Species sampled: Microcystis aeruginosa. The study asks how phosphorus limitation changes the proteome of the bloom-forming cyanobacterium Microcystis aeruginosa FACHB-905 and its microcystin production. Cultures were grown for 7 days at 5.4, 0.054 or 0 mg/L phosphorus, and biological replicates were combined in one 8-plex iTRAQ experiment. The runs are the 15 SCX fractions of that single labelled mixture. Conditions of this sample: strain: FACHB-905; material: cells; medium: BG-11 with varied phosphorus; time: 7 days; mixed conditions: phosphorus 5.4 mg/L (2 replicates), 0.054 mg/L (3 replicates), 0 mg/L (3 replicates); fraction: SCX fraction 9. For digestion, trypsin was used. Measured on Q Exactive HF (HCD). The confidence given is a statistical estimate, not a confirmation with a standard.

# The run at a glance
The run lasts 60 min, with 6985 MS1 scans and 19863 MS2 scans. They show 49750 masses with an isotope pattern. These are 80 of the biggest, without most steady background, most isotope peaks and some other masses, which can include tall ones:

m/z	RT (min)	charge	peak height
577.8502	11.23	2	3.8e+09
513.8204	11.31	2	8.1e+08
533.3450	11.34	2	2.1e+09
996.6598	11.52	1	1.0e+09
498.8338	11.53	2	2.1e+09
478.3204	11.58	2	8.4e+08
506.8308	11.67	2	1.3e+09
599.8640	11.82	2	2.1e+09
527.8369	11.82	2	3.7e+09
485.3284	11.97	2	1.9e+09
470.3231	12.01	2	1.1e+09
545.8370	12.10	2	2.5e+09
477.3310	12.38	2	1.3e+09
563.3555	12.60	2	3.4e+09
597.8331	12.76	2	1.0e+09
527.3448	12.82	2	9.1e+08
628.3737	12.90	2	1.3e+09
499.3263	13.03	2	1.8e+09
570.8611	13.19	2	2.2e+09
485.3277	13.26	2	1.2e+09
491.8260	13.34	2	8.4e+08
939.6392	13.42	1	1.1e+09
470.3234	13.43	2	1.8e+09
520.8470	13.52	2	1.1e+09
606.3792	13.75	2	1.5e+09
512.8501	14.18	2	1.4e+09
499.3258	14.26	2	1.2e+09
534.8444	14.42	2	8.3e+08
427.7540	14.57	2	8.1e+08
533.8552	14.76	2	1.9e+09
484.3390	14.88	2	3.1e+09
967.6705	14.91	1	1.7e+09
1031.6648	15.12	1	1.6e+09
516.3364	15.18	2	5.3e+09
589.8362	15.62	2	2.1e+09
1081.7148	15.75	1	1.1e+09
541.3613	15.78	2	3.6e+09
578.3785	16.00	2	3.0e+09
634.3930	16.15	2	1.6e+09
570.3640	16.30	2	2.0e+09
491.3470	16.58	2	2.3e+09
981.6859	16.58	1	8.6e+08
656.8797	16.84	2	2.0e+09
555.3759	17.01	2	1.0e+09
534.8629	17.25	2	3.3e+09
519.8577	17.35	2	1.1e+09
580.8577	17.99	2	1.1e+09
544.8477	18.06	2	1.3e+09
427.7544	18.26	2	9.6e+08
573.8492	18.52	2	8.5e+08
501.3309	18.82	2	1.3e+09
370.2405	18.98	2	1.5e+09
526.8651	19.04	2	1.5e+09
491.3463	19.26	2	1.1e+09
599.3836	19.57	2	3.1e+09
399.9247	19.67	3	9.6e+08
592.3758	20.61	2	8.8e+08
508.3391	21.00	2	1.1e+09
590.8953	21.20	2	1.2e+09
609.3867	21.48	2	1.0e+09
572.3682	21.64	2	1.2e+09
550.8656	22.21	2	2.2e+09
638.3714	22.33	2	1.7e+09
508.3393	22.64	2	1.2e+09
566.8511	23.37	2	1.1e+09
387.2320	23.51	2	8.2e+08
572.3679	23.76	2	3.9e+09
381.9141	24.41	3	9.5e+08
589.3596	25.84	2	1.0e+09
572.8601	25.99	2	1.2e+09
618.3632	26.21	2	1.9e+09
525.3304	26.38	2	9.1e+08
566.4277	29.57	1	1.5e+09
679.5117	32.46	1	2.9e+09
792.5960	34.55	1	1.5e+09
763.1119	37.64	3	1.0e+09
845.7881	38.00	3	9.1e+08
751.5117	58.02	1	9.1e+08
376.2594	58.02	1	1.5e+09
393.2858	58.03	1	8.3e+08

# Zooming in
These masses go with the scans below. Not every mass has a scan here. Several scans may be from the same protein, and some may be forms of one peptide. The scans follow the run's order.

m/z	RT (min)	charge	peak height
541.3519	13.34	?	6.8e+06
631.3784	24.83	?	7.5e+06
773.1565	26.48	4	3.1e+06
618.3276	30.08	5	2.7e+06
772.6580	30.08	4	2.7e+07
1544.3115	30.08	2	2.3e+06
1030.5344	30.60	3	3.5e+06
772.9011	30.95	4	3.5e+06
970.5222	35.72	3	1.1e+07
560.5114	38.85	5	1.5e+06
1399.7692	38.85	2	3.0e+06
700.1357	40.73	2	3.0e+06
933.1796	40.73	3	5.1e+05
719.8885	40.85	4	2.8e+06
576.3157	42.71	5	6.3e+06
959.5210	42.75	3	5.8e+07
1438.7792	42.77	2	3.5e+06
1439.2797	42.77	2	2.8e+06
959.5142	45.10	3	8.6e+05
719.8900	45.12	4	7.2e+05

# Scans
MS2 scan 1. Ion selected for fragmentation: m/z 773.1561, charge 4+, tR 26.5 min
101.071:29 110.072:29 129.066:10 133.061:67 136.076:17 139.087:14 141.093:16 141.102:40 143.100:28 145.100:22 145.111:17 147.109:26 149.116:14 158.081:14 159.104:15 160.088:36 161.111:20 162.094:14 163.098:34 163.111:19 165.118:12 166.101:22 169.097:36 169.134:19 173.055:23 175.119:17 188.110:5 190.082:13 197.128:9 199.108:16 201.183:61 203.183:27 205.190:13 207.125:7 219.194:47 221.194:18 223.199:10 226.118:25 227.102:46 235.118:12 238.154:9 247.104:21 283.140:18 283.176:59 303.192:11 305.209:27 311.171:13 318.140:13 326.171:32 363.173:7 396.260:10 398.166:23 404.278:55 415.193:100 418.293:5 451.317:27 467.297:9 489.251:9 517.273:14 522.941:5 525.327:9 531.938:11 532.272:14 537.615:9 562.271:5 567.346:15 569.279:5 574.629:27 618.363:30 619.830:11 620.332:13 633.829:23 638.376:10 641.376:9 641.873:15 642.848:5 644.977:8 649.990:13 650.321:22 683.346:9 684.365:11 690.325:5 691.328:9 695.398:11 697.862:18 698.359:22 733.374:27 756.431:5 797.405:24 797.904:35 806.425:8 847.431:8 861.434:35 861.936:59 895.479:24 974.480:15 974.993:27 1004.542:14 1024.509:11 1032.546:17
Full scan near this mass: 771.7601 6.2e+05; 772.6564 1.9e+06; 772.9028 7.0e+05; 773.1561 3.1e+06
Sequence: (itraq8)-VYAGAEHPHQAQQPEVLAINTIPAGGN isolated at M+3 (probable); else (itraq8)-VYAGAEHPHQAQQPEVLAIN(deam)TIPAGGN isolated at M+2 (unlikely)
Interpreted peaks (top candidate):
133.061: y1
190.082: y2
247.104: y3
318.140: y4
415.193: y5
404.278: b1
567.346: b2
638.376: b3
695.398: b4
895.479: b6
1032.546: b7
633.829: b9(2+)
697.862: b10(2+)
733.374: b11(2+)
489.251: b11(3+)
797.405: b12(2+)
531.938: b12(3+)
861.434: b13(2+)
574.629: b13(3+)
974.480: b15(2+)
649.990: b15(3+)
173.055: y2-NH3
398.166: y5-NH3
1004.542: a7
226.118: int. PAG
283.140: int. PAGG
326.171: int. PEV
562.271: int. PHQAQ
690.325: int. PHQAQQ
101.071: immonium Q
110.072: immonium H
136.076: immonium Y
305.209: tag ion
532.272: b12(3+) isotope
650.321: b15(3+) isotope
691.328: int. PHQAQQ isotope
698.359: b10(2+) isotope
797.904: b12(2+) isotope
861.936: b13(2+) isotope

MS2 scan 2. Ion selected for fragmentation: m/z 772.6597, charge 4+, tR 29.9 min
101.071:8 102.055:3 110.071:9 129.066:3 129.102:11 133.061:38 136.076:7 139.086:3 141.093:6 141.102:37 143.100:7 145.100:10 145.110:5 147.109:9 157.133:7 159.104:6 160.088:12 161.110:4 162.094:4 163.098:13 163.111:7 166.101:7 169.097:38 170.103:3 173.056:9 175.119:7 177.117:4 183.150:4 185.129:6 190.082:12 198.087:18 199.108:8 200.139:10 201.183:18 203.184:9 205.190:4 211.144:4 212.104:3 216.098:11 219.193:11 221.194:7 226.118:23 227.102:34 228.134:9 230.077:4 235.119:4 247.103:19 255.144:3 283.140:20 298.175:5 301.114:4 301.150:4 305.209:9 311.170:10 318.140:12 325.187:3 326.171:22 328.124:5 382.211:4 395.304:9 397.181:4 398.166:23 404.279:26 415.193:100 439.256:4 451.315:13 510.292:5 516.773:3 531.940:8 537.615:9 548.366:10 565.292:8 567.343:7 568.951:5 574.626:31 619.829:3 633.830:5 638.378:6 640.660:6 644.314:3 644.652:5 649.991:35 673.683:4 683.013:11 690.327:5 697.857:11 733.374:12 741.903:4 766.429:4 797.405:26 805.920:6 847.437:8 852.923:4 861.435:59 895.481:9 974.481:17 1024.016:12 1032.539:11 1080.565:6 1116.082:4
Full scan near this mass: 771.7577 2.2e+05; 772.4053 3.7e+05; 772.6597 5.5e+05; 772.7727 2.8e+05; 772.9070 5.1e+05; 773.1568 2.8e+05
Sequence: (itraq8)-VYAGAEHPHQAQQPEVLAINTIPAGGN isolated at M+1 (probable); else (itraq8)-VYAGAEHPHQAQQPEVLAIN(deam)TIPAGGN (unlikely)
Interpreted peaks (top candidate):
133.061: y1
190.082: y2
247.103: y3
318.140: y4
415.193: y5
404.279: b1
567.343: b2
638.378: b3
895.481: b6
1032.539: b7
516.773: b7(2+)
633.830: b9(2+)
697.857: b10(2+)
733.374: b11(2+)
797.405: b12(2+)
531.940: b12(3+)
861.435: b13(2+)
574.626: b13(3+)
974.481: b15(2+)
649.991: b15(3+)
1024.016: b16(2+)
683.013: b16(3+)
1080.565: b17(2+)
1116.082: b18(2+)
173.056: y2-NH3
230.077: y3-NH3
301.114: y4-NH3
398.166: y5-NH3
852.923: b13-NH3(2+)
129.066: int. AG
141.102: int. PA-CO
157.133: int. LA-CO
169.097: int. PA
183.150: int. IP-CO
185.129: int. LA
198.087: int. NT-H2O
199.108: int. PE-CO
200.139: int. IN-CO
211.144: int. IP
216.098: int. NT
226.118: int. QP
227.102: int. PE
228.134: int. IN
235.119: int. HP
283.140: int. PAGG
326.171: int. PEV
439.256: int. PEVL
510.292: int. PEVLA
690.327: int. PHQAQQ
101.071: immonium Q
102.055: immonium E
110.071: immonium H
136.076: immonium Y
305.209: tag ion
170.103: int. PA isotope

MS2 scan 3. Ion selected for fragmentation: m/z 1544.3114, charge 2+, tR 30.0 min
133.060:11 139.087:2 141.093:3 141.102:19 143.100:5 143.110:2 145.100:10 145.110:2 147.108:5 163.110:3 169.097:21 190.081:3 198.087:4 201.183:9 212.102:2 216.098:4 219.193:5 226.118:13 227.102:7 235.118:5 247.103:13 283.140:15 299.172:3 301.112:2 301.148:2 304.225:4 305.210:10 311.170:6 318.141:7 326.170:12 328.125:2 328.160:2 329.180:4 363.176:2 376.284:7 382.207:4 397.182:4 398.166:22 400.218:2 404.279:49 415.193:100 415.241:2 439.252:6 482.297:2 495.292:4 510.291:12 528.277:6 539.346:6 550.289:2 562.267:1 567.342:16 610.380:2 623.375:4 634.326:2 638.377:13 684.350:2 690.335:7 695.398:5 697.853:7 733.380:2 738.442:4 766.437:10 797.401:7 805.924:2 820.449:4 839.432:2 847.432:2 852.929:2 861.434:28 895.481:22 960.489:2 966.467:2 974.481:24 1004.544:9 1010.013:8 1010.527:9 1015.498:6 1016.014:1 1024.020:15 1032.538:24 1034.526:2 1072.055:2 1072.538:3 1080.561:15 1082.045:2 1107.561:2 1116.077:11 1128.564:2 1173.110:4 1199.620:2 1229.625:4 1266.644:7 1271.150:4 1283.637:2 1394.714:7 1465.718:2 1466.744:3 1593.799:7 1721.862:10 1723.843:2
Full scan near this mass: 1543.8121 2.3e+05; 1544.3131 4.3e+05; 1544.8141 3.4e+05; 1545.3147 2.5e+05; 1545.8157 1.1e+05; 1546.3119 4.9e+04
Sequence: (itraq8)-VYAGAEHPHQAQQPEVLAINTIPAGGN isolated at M+1 (confident)
Interpreted peaks:
133.060: y1
190.081: y2
247.103: y3
318.141: y4
415.193: y5
528.277: y6
404.279: b1
567.342: b2
638.377: b3
695.398: b4
766.437: b5
895.481: b6
1032.538: b7
1266.644: b9
1394.714: b10
1593.799: b12
1721.862: b13
861.434: b13(2+)
974.481: b15(2+)
1024.020: b16(2+)
1080.561: b17(2+)
1116.077: b18(2+)
1229.625: b20(2+)
301.112: y4-NH3
398.166: y5-NH3
839.432: y9-NH3
852.929: b13-NH3(2+)
1015.498: b16-NH3(2+)
1072.055: b17-NH3(2+)
1107.561: b18-NH3(2+)
1271.150: b21-H2O(2+)
376.284: a1
539.346: a2
610.380: a3
738.442: a5
1004.544: a7
141.102: int. PA-CO
169.097: int. PA
198.087: int. NT-H2O
216.098: int. NT
226.118: int. QP
227.102: int. PE
235.118: int. HP
283.140: int. PAGG
299.172: int. AIN
311.170: int. INT-H2O
326.170: int. PEV
328.160: int. QAQ
329.180: int. INT
363.176: int. PHQ
400.218: int. AINT
439.252: int. PEVL
510.291: int. PEVLA
562.267: int. PHQAQ
623.375: int. PEVLAI
690.335: int. PHQAQQ
305.210: tag ion

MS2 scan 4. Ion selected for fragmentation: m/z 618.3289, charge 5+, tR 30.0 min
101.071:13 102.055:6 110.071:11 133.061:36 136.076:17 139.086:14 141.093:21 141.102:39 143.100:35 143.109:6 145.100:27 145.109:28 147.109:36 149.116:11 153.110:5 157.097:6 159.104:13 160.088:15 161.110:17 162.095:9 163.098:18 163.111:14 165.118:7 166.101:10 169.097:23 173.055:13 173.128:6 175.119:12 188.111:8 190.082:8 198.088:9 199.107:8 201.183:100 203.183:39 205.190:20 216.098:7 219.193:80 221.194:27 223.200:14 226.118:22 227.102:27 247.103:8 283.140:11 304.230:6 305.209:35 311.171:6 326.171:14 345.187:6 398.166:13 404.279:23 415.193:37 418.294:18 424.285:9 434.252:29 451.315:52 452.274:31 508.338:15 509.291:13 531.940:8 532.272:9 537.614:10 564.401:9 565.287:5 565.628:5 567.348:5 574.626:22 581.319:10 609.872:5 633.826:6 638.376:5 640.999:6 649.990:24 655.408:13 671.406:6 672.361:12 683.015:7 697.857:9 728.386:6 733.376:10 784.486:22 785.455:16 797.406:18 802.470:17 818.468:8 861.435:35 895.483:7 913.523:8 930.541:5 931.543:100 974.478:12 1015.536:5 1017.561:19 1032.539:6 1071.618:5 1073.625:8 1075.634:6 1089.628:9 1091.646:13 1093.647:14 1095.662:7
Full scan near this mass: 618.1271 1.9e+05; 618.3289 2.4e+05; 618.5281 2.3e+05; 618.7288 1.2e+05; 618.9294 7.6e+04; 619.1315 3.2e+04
Sequence: (itraq8)-VYAGAEHPHQAQQPEVLAINTIPAGGN isolated at M+1 (probable); else (itraq8)-VYAGAEHPHQAQQPEVLAIN(deam)TIPAGGN (unlikely)
Interpreted peaks (top candidate):
133.061: y1
190.082: y2
247.103: y3
415.193: y5
404.279: b1
567.348: b2
638.376: b3
895.483: b6
1032.539: b7
633.826: b9(2+)
697.857: b10(2+)
733.376: b11(2+)
797.406: b12(2+)
531.940: b12(3+)
861.435: b13(2+)
574.626: b13(3+)
974.478: b15(2+)
649.990: b15(3+)
683.015: b16(3+)
173.055: y2-NH3
398.166: y5-NH3
226.118: int. PAG
283.140: int. PAGG
326.171: int. PEV
101.071: immonium Q
102.055: immonium E
110.071: immonium H
136.076: immonium Y
532.272: b12(3+) isotope

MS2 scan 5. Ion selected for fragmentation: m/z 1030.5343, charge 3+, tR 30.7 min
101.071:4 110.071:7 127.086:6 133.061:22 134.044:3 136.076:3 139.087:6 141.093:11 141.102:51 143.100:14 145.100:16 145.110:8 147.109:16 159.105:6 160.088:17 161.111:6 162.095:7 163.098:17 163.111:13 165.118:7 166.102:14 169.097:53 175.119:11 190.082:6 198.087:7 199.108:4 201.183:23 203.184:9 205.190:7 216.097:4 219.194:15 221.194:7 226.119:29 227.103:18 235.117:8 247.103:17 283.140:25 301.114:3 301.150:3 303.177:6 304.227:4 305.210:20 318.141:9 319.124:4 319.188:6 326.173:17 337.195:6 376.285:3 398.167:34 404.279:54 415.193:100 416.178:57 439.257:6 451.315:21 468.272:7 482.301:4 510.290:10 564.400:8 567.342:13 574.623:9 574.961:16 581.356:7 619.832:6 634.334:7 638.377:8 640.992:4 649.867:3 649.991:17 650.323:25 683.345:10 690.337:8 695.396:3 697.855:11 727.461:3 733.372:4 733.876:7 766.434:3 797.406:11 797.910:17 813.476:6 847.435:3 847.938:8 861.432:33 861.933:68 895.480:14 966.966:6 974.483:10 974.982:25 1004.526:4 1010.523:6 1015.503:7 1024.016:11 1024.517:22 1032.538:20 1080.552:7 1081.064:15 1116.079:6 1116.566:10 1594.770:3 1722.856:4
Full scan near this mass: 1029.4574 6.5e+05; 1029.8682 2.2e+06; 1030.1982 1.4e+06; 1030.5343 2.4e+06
Sequence: (itraq8)-VYAGAEHPHQAQQPEVLAIN(deam)TIPAGGN isolated at M+2 (possible); else (itraq8)-VYAGAEHPHQAQQPEVLAINTIPAGGN isolated at M+3 (unlikely)
Interpreted peaks (top candidate):
133.061: y1
190.082: y2
247.103: y3
318.141: y4
415.193: y5
404.279: b1
567.342: b2
638.377: b3
695.396: b4
766.434: b5
895.480: b6
1032.538: b7
697.855: b10(2+)
733.372: b11(2+)
797.406: b12(2+)
861.432: b13(2+)
974.483: b15(2+)
1024.016: b16(2+)
1080.552: b17(2+)
1116.079: b18(2+)
301.114: y4-NH3
398.167: y5-NH3
1024.517: y11-NH3
1015.503: b16-NH3(2+)
376.285: a1
226.119: int. PAG
283.140: int. PAGG
326.173: int. PEV
439.257: int. PEVL
510.290: int. PEVLA
101.071: immonium Q
110.071: immonium H
136.076: immonium Y
305.210: tag ion
733.876: b11(2+) isotope
797.910: b12(2+) isotope
861.933: b13(2+) isotope
974.982: b15(2+) isotope

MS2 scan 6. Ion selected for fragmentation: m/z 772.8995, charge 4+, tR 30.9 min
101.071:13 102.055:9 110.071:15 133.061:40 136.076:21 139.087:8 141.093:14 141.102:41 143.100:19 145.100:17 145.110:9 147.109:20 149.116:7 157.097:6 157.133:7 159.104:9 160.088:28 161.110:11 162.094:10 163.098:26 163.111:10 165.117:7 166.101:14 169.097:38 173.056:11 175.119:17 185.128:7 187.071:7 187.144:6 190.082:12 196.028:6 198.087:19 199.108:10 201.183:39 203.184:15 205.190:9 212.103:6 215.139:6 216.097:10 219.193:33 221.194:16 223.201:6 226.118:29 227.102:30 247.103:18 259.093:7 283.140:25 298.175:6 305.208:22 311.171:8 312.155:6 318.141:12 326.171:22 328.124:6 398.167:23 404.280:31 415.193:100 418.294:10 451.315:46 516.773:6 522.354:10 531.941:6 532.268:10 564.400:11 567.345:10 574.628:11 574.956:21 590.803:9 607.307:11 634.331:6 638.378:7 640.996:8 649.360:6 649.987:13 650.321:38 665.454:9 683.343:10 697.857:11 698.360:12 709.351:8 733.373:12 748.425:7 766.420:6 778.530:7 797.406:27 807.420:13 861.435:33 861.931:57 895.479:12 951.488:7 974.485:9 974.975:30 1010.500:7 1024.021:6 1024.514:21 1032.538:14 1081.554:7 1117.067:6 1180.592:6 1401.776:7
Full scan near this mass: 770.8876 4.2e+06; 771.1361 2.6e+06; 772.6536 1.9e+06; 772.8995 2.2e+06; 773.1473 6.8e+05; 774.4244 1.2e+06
Sequence: (itraq8)-VYAGAEHPHQAQQ(deam)PEVLAINTIPAGGN isolated at M+1 (possible); else (itraq8)-VYAGAEHPHQAQQPEVLAIN(deam)TIPAGGN isolated at M+1 (possible); else (itraq8)-VYAGAEHPHQAQQ(deam)PEVLAIN(deam)TIPAGGN (unlikely)
Interpreted peaks (top candidate):
133.061: y1
190.082: y2
247.103: y3
318.141: y4
415.193: y5
404.280: b1
567.345: b2
638.378: b3
895.479: b6
1032.538: b7
516.773: b7(2+)
697.857: b10(2+)
733.373: b11(2+)
797.406: b12(2+)
531.941: b12(3+)
861.931: b13(2+)
574.956: b13(3+)
607.307: b14(3+)
974.975: b15(2+)
650.321: b15(3+)
1024.514: b16(2+)
683.343: b16(3+)
173.056: y2-NH3
398.167: y5-NH3
748.425: b5-H2O
226.118: int. PAG
283.140: int. PAGG
326.171: int. PEV
101.071: immonium Q
102.055: immonium E
110.071: immonium H
136.076: immonium Y
698.360: b10(2+) isotope

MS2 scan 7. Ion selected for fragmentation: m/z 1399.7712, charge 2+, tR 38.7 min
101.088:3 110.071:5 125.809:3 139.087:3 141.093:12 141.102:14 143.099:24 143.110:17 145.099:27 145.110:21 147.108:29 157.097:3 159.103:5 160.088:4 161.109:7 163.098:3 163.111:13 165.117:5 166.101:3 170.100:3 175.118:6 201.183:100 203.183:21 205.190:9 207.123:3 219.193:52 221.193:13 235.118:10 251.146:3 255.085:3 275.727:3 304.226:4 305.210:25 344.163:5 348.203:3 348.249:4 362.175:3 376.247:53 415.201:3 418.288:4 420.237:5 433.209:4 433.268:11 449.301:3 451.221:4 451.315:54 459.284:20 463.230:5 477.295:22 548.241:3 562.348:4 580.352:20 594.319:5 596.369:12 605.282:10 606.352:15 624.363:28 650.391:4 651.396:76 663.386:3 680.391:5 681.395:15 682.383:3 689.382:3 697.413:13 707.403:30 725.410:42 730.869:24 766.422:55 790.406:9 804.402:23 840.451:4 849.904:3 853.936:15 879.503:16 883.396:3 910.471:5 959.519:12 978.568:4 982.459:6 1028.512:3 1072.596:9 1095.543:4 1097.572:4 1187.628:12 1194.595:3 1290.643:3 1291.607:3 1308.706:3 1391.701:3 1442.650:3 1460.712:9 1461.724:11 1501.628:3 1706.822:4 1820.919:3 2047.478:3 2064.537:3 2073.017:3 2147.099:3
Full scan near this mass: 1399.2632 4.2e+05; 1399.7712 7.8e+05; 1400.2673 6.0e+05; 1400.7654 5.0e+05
Sequence: (itraq8)-ATFTPHLDTGDFVIVIN(deam)AEK(itraq8) isolated at M+1 (probable)
Interpreted peaks:
451.315: y1
580.352: y2
651.396: y3
766.422: y4
879.503: y5
978.568: y6
376.247: b1
477.295: b2
624.363: b3
725.410: b4
959.519: b6
1072.596: b7
1187.628: b8
1460.712: b11
730.869: b11(2+)
804.402: b12(2+)
853.936: b13(2+)
910.471: b14(2+)
2147.099: b17
562.348: y2-H2O
459.284: b2-H2O
606.352: b3-H2O
707.403: b4-H2O
348.249: a1
449.301: a2
596.369: a3
697.413: a4
207.123: int. PH-CO
235.118: int. PH
251.146: int. HL
348.203: int. PHL
463.230: int. PHLD
110.071: immonium H
305.210: tag ion
1461.724: b11 isotope

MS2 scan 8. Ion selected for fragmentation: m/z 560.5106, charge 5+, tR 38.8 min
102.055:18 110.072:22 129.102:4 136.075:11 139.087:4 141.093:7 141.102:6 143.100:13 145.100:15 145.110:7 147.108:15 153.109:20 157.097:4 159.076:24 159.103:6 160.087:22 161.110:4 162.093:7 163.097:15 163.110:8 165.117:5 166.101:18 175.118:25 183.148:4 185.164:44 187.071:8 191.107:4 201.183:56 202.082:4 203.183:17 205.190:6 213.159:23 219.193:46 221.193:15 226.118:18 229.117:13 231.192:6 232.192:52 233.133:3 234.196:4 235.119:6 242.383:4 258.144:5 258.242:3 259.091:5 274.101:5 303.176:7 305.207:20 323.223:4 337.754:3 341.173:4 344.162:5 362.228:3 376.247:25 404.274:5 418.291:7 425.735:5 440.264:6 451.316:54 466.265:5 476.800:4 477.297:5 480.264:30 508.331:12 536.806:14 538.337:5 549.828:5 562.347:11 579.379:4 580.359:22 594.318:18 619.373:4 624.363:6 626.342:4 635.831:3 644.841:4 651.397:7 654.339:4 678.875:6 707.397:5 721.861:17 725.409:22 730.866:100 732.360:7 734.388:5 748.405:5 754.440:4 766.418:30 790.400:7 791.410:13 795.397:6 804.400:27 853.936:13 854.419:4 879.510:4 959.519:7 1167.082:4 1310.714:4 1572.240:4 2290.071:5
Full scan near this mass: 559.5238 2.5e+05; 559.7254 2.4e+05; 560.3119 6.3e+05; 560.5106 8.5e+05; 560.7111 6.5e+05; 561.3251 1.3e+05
Sequence: (itraq8)-ATFTPHLDTGDFVIVIN(deam)AEK(itraq8) isolated at M+1 (probable)
Interpreted peaks:
451.316: y1
580.359: y2
651.397: y3
766.418: y4
879.510: y5
376.247: b1
477.297: b2
624.363: b3
725.409: b4
959.519: b6
480.264: b6(2+)
536.806: b7(2+)
594.318: b8(2+)
644.841: b9(2+)
730.866: b11(2+)
804.400: b12(2+)
853.936: b13(2+)
562.347: y2-H2O
748.405: y4-H2O
707.397: b4-H2O
635.831: b9-H2O(2+)
721.861: b11-H2O(2+)
795.397: b12-H2O(2+)
274.101: int. DTG
102.055: immonium E
110.072: immonium H

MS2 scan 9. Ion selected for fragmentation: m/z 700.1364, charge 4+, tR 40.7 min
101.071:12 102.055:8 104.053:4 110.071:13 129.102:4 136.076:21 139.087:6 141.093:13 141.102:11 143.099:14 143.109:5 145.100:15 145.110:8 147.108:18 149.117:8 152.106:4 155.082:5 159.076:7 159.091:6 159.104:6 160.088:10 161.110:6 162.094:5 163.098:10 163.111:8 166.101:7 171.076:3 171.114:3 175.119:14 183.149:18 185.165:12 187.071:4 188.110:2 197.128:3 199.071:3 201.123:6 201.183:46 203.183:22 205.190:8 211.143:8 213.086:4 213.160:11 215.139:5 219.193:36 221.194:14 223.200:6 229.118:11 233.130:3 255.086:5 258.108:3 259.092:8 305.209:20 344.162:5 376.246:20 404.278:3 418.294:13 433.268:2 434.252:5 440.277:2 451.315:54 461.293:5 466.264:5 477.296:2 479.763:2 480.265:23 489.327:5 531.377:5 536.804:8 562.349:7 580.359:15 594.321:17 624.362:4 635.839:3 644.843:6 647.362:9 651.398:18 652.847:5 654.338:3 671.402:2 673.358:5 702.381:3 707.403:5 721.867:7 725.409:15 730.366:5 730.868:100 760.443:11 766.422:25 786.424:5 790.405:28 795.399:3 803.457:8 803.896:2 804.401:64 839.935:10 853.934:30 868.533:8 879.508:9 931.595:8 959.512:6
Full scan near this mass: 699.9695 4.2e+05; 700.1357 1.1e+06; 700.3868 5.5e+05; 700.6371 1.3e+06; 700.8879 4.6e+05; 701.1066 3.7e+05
Sequence: (itraq8)-ATFTPHLDTGDFVIVIN(deam)AEK(itraq8) (probable)
Interpreted peaks:
451.315: y1
580.359: y2
651.398: y3
766.422: y4
879.508: y5
376.246: b1
477.296: b2
624.362: b3
725.409: b4
959.512: b6
480.265: b6(2+)
536.804: b7(2+)
594.321: b8(2+)
644.843: b9(2+)
673.358: b10(2+)
730.868: b11(2+)
804.401: b12(2+)
853.934: b13(2+)
562.349: y2-H2O
707.403: b4-H2O
635.839: b9-H2O(2+)
721.867: b11-H2O(2+)
795.399: b12-H2O(2+)
159.076: int. TG
185.165: int. VI-CO
187.071: int. N(deam)A
201.123: int. LD-CO
213.160: int. VI
229.118: int. LD
102.055: immonium E
110.071: immonium H

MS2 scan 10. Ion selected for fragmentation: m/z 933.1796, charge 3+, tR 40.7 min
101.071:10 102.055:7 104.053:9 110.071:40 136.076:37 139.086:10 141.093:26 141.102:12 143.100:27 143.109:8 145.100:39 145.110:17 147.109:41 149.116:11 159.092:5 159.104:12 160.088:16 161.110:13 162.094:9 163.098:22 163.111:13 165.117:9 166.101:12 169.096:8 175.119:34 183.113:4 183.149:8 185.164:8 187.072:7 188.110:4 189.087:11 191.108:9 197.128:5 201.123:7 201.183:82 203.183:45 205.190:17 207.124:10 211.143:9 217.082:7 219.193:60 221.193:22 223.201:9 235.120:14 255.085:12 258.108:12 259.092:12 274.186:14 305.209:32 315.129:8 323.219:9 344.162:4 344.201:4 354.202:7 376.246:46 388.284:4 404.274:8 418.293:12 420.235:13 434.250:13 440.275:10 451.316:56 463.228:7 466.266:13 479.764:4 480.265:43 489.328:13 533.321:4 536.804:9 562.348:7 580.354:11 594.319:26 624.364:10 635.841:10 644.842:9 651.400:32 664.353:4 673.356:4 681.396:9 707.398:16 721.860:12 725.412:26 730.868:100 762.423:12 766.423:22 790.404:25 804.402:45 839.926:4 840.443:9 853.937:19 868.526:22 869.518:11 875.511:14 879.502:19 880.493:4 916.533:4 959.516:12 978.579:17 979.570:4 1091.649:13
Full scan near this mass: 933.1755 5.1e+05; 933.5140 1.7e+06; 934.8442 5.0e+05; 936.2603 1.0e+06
The same neutral mass as scan 9, in a different charge state and at about the same time. The peaks in common include that scan's b11(2+), b12(2+), b13(2+), y1, y2, y3, y4 and y5.
Sequence: (itraq8)-ATFTPHLDTGDFVIVIN(deam)AEK(itraq8) (confident)
Interpreted peaks:
451.316: y1
580.354: y2
651.400: y3
766.423: y4
879.502: y5
978.579: y6
1091.649: y7
376.246: b1
624.364: b3
725.412: b4
959.516: b6
480.265: b6(2+)
536.804: b7(2+)
594.319: b8(2+)
644.842: b9(2+)
673.356: b10(2+)
730.868: b11(2+)
804.402: b12(2+)
853.937: b13(2+)
562.348: y2-H2O
707.398: b4-H2O
635.841: b9-H2O(2+)
664.353: b10-H2O(2+)
721.860: b11-H2O(2+)
463.228: int. PHLD
102.055: immonium E
110.071: immonium H
305.209: tag ion

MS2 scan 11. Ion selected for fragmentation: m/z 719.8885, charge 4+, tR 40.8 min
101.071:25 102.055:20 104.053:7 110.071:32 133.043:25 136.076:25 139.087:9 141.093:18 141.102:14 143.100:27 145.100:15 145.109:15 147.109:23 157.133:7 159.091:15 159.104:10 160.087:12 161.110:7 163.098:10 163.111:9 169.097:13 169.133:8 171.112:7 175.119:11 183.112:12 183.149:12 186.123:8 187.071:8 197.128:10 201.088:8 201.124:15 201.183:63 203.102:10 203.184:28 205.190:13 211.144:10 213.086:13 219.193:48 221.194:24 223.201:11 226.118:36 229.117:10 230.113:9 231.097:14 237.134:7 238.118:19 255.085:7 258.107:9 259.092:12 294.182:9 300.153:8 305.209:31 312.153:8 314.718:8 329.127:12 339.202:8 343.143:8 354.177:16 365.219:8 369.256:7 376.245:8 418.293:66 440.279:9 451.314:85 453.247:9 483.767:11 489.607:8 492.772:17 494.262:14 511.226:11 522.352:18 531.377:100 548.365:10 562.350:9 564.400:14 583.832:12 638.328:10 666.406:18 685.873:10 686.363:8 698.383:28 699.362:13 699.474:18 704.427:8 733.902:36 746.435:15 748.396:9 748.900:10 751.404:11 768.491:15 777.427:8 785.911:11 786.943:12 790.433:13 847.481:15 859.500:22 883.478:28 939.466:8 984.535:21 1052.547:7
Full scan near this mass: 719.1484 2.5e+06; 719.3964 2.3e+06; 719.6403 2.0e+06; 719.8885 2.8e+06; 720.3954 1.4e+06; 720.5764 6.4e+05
Sequence: (itraq8)-LLPAC(cam)VTEVAEGMVVHTDTPK(itraq8) isolated at M+1 (likely)
Interpreted peaks:
451.314: y1
548.365: y2
418.293: b1
531.377: b2
699.474: b4
859.500: b5
746.435: y4-H2O
847.481: y5-H2O
984.535: y6-H2O
492.772: y6-H2O(2+)
685.873: y10-H2O(2+)
686.363: y10-NH3(2+)
785.911: y12-H2O(2+)
258.107: int. AEG
300.153: int. EVA
329.127: int. PAC(cam)
102.055: immonium E
104.053: immonium M
110.071: immonium H
133.043: immonium C(cam)
305.209: tag ion

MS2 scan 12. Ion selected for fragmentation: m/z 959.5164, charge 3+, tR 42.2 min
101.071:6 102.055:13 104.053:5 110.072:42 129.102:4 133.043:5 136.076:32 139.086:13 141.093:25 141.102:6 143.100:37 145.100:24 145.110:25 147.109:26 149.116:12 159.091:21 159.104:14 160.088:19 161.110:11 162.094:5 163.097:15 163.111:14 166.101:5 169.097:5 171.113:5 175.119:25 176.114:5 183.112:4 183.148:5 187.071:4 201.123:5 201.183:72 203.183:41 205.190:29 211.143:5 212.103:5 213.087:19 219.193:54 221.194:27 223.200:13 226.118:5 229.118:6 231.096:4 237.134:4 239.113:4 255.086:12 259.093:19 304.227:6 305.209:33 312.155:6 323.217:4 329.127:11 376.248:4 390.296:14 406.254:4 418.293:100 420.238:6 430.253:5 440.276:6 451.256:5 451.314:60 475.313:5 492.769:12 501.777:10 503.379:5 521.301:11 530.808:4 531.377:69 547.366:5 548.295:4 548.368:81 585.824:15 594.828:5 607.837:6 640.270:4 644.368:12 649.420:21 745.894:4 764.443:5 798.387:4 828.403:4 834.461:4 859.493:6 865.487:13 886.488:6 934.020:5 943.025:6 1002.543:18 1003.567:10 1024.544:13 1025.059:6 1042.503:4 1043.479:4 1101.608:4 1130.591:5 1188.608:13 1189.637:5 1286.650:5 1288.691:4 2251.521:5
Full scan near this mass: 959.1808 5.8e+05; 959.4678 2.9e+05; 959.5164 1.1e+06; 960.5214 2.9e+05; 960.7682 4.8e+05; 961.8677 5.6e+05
Sequence: (itraq8)-LLPAC(cam)VTEVAEGMVVHTDTPK(itraq8) isolated at M+1 (confident)
Interpreted peaks:
451.314: y1
548.368: y2
649.420: y3
764.443: y4
865.487: y5
1002.543: y6
501.777: y6(2+)
1101.608: y7
418.293: b1
531.377: b2
859.493: b5
492.769: y6-H2O(2+)
390.296: a1
503.379: a2
329.127: int. PAC(cam)
102.055: immonium E
104.053: immonium M
110.072: immonium H
133.043: immonium C(cam)
305.209: tag ion

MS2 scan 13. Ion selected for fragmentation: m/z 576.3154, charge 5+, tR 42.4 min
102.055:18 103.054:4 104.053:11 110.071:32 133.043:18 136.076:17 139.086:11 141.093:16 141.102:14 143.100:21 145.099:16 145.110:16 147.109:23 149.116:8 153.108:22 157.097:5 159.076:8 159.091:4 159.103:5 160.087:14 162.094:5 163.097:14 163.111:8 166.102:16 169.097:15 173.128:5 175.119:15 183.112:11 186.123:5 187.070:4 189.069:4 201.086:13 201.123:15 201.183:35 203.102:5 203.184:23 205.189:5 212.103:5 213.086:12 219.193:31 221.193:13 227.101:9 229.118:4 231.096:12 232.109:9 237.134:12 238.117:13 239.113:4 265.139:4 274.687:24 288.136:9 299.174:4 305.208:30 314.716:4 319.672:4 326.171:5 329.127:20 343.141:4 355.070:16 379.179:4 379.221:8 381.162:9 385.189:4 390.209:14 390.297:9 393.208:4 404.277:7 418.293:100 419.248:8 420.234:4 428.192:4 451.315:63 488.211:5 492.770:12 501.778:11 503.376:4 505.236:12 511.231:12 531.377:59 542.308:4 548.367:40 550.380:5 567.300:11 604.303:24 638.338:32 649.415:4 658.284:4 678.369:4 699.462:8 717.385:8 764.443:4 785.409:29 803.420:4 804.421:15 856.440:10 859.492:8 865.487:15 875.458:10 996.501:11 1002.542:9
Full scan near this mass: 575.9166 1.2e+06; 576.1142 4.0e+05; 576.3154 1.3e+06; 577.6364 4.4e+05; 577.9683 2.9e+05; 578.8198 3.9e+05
Sequence: (itraq8)-LLPAC(cam)VTEVAEGMVVHTDTPK(itraq8) isolated at M+2 (confident)
Interpreted peaks:
451.315: y1
548.367: y2
274.687: y2(2+)
649.415: y3
764.443: y4
865.487: y5
1002.542: y6
501.778: y6(2+)
418.293: b1
531.377: b2
699.462: b4
859.492: b5
492.770: y6-H2O(2+)
542.308: y7-H2O(2+)
390.297: a1
503.376: a2
288.136: int. GMV
329.127: int. PAC(cam)
428.192: int. PAC(cam)V
658.284: int. PAC(cam)VTE
102.055: immonium E
104.053: immonium M
110.071: immonium H
133.043: immonium C(cam)

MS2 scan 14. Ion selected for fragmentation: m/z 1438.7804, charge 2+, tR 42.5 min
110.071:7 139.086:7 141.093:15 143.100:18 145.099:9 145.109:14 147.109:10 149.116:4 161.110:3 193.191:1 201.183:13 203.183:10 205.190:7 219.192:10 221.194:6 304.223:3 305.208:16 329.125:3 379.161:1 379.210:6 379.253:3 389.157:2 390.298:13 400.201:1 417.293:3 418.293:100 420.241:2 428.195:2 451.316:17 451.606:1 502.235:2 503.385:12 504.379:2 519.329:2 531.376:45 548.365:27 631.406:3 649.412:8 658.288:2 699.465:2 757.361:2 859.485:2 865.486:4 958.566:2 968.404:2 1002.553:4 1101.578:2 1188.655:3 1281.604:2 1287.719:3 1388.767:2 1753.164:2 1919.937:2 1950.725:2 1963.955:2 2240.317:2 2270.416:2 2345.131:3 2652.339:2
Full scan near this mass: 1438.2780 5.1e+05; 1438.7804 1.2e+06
Sequence: (itraq8)-LLPAC(cam)VTEVAEGMVVHTDTPK(itraq8) isolated at M+1 (confident)
Interpreted peaks:
451.316: y1
548.365: y2
649.412: y3
865.486: y5
1002.553: y6
2345.131: y19
418.293: b1
531.376: b2
699.465: b4
859.485: b5
958.566: b6
1188.655: b8
1287.719: b9
631.406: y3-H2O
390.298: a1
503.385: a2
329.125: int. PAC(cam)
428.195: int. PAC(cam)V
110.071: immonium H
305.208: tag ion

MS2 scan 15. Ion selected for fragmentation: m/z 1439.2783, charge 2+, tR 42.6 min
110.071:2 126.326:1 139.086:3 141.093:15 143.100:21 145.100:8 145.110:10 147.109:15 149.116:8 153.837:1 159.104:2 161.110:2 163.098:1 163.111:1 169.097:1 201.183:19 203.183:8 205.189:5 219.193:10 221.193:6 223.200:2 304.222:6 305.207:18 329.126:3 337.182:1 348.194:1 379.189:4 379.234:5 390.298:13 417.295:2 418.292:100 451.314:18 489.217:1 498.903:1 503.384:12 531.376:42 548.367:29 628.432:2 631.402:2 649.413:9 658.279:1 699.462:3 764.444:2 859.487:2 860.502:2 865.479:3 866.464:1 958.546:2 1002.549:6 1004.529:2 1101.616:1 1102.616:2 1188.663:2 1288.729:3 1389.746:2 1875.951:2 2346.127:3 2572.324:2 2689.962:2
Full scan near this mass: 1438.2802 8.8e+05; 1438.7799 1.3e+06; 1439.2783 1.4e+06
Sequence: (itraq8)-LLPAC(cam)VTEVAEGMVVHTDTPK(itraq8) isolated at M+2 (confident)
Interpreted peaks:
451.314: y1
548.367: y2
649.413: y3
764.444: y4
865.479: y5
1002.549: y6
1101.616: y7
418.292: b1
531.376: b2
628.432: b3
699.462: b4
859.487: b5
958.546: b6
1188.663: b8
631.402: y3-H2O
390.298: a1
503.384: a2
169.097: int. PA
329.126: int. PAC(cam)
658.279: int. PAC(cam)VTE
110.071: immonium H
1102.616: y7 isotope

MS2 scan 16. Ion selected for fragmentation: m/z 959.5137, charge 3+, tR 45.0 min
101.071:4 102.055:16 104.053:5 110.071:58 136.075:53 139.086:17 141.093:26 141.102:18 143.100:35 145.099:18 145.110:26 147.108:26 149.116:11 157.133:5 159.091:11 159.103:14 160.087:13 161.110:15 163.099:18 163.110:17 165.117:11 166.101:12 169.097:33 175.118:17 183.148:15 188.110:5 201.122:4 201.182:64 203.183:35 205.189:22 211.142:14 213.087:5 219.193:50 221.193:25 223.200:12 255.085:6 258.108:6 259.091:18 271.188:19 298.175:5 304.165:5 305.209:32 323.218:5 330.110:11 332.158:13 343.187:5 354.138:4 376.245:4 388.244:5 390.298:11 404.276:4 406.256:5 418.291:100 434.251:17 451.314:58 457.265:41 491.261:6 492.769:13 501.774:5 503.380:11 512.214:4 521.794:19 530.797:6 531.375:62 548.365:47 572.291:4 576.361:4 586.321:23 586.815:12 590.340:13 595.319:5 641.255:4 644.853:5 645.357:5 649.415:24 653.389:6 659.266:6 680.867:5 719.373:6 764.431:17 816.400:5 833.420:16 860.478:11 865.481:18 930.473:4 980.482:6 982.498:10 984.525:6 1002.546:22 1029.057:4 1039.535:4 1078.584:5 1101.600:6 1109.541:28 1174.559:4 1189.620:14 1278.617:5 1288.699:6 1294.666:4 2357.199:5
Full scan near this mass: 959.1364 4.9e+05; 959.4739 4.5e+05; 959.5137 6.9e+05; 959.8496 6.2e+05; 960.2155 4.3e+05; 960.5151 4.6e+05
Sequence: (itraq8)-LLPAC(cam)VTEVAEGMVVHTDTPK(itraq8) isolated at M+1 (probable)
Interpreted peaks:
451.314: y1
548.365: y2
649.415: y3
764.431: y4
865.481: y5
1002.546: y6
501.774: y6(2+)
1101.600: y7
418.291: b1
531.375: b2
984.525: y6-H2O
492.769: y6-H2O(2+)
390.298: a1
503.380: a2
258.108: int. AEG
354.138: int. HTD
102.055: immonium E
104.053: immonium M
110.071: immonium H
305.209: tag ion

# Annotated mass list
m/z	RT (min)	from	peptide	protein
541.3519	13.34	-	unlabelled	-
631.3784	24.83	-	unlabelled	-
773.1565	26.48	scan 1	(itraq8)-VYAGAEHPHQAQQPEVLAINTIPAGGN isolated at M+3	rplM
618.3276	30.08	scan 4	(itraq8)-VYAGAEHPHQAQQPEVLAINTIPAGGN isolated at M+1	rplM
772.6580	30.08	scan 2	(itraq8)-VYAGAEHPHQAQQPEVLAINTIPAGGN isolated at M+1	rplM
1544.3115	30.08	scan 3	(itraq8)-VYAGAEHPHQAQQPEVLAINTIPAGGN isolated at M+1	rplM
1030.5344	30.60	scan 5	(itraq8)-VYAGAEHPHQAQQPEVLAIN(deam)TIPAGGN isolated at M+2 (uncertain)	rplM
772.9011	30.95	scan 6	(itraq8)-VYAGAEHPHQAQQ(deam)PEVLAINTIPAGGN isolated at M+1 (uncertain)	rplM
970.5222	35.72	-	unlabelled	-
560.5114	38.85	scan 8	(itraq8)-ATFTPHLDTGDFVIVIN(deam)AEK(itraq8) isolated at M+1	rplM
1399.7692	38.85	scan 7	(itraq8)-ATFTPHLDTGDFVIVIN(deam)AEK(itraq8) isolated at M+1	rplM
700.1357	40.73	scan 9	(itraq8)-ATFTPHLDTGDFVIVIN(deam)AEK(itraq8)	rplM
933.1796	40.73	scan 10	(itraq8)-ATFTPHLDTGDFVIVIN(deam)AEK(itraq8)	rplM
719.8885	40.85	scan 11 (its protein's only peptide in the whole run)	(itraq8)-LLPAC(cam)VTEVAEGMVVHTDTPK(itraq8) isolated at M+1 (uncertain)	hoxU, if the peptide is right (rests on one peptide)
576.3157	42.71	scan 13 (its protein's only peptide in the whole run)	(itraq8)-LLPAC(cam)VTEVAEGMVVHTDTPK(itraq8) isolated at M+2	hoxU (rests on one peptide)
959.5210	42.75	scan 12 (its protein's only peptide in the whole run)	(itraq8)-LLPAC(cam)VTEVAEGMVVHTDTPK(itraq8) isolated at M+1	hoxU (rests on one peptide)
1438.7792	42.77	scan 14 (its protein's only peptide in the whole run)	(itraq8)-LLPAC(cam)VTEVAEGMVVHTDTPK(itraq8) isolated at M+1	hoxU (rests on one peptide)
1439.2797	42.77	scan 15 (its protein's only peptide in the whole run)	(itraq8)-LLPAC(cam)VTEVAEGMVVHTDTPK(itraq8) isolated at M+2	hoxU (rests on one peptide)
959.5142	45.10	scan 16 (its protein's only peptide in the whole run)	(itraq8)-LLPAC(cam)VTEVAEGMVVHTDTPK(itraq8) isolated at M+1	hoxU (rests on one peptide)
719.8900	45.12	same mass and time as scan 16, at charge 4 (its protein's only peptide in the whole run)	(itraq8)-LLPAC(cam)VTEVAEGMVVHTDTPK(itraq8) isolated at M+1	hoxU (rests on one peptide)

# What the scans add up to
- Scans 1, 2, 3, 4, 5, 6, 7, 8, 9 and 10: 2 peptides of Large ribosomal subunit protein uL13 (rplM, B0JY35). These scans cover residues 43-62 and 125-151 of its 151 residues.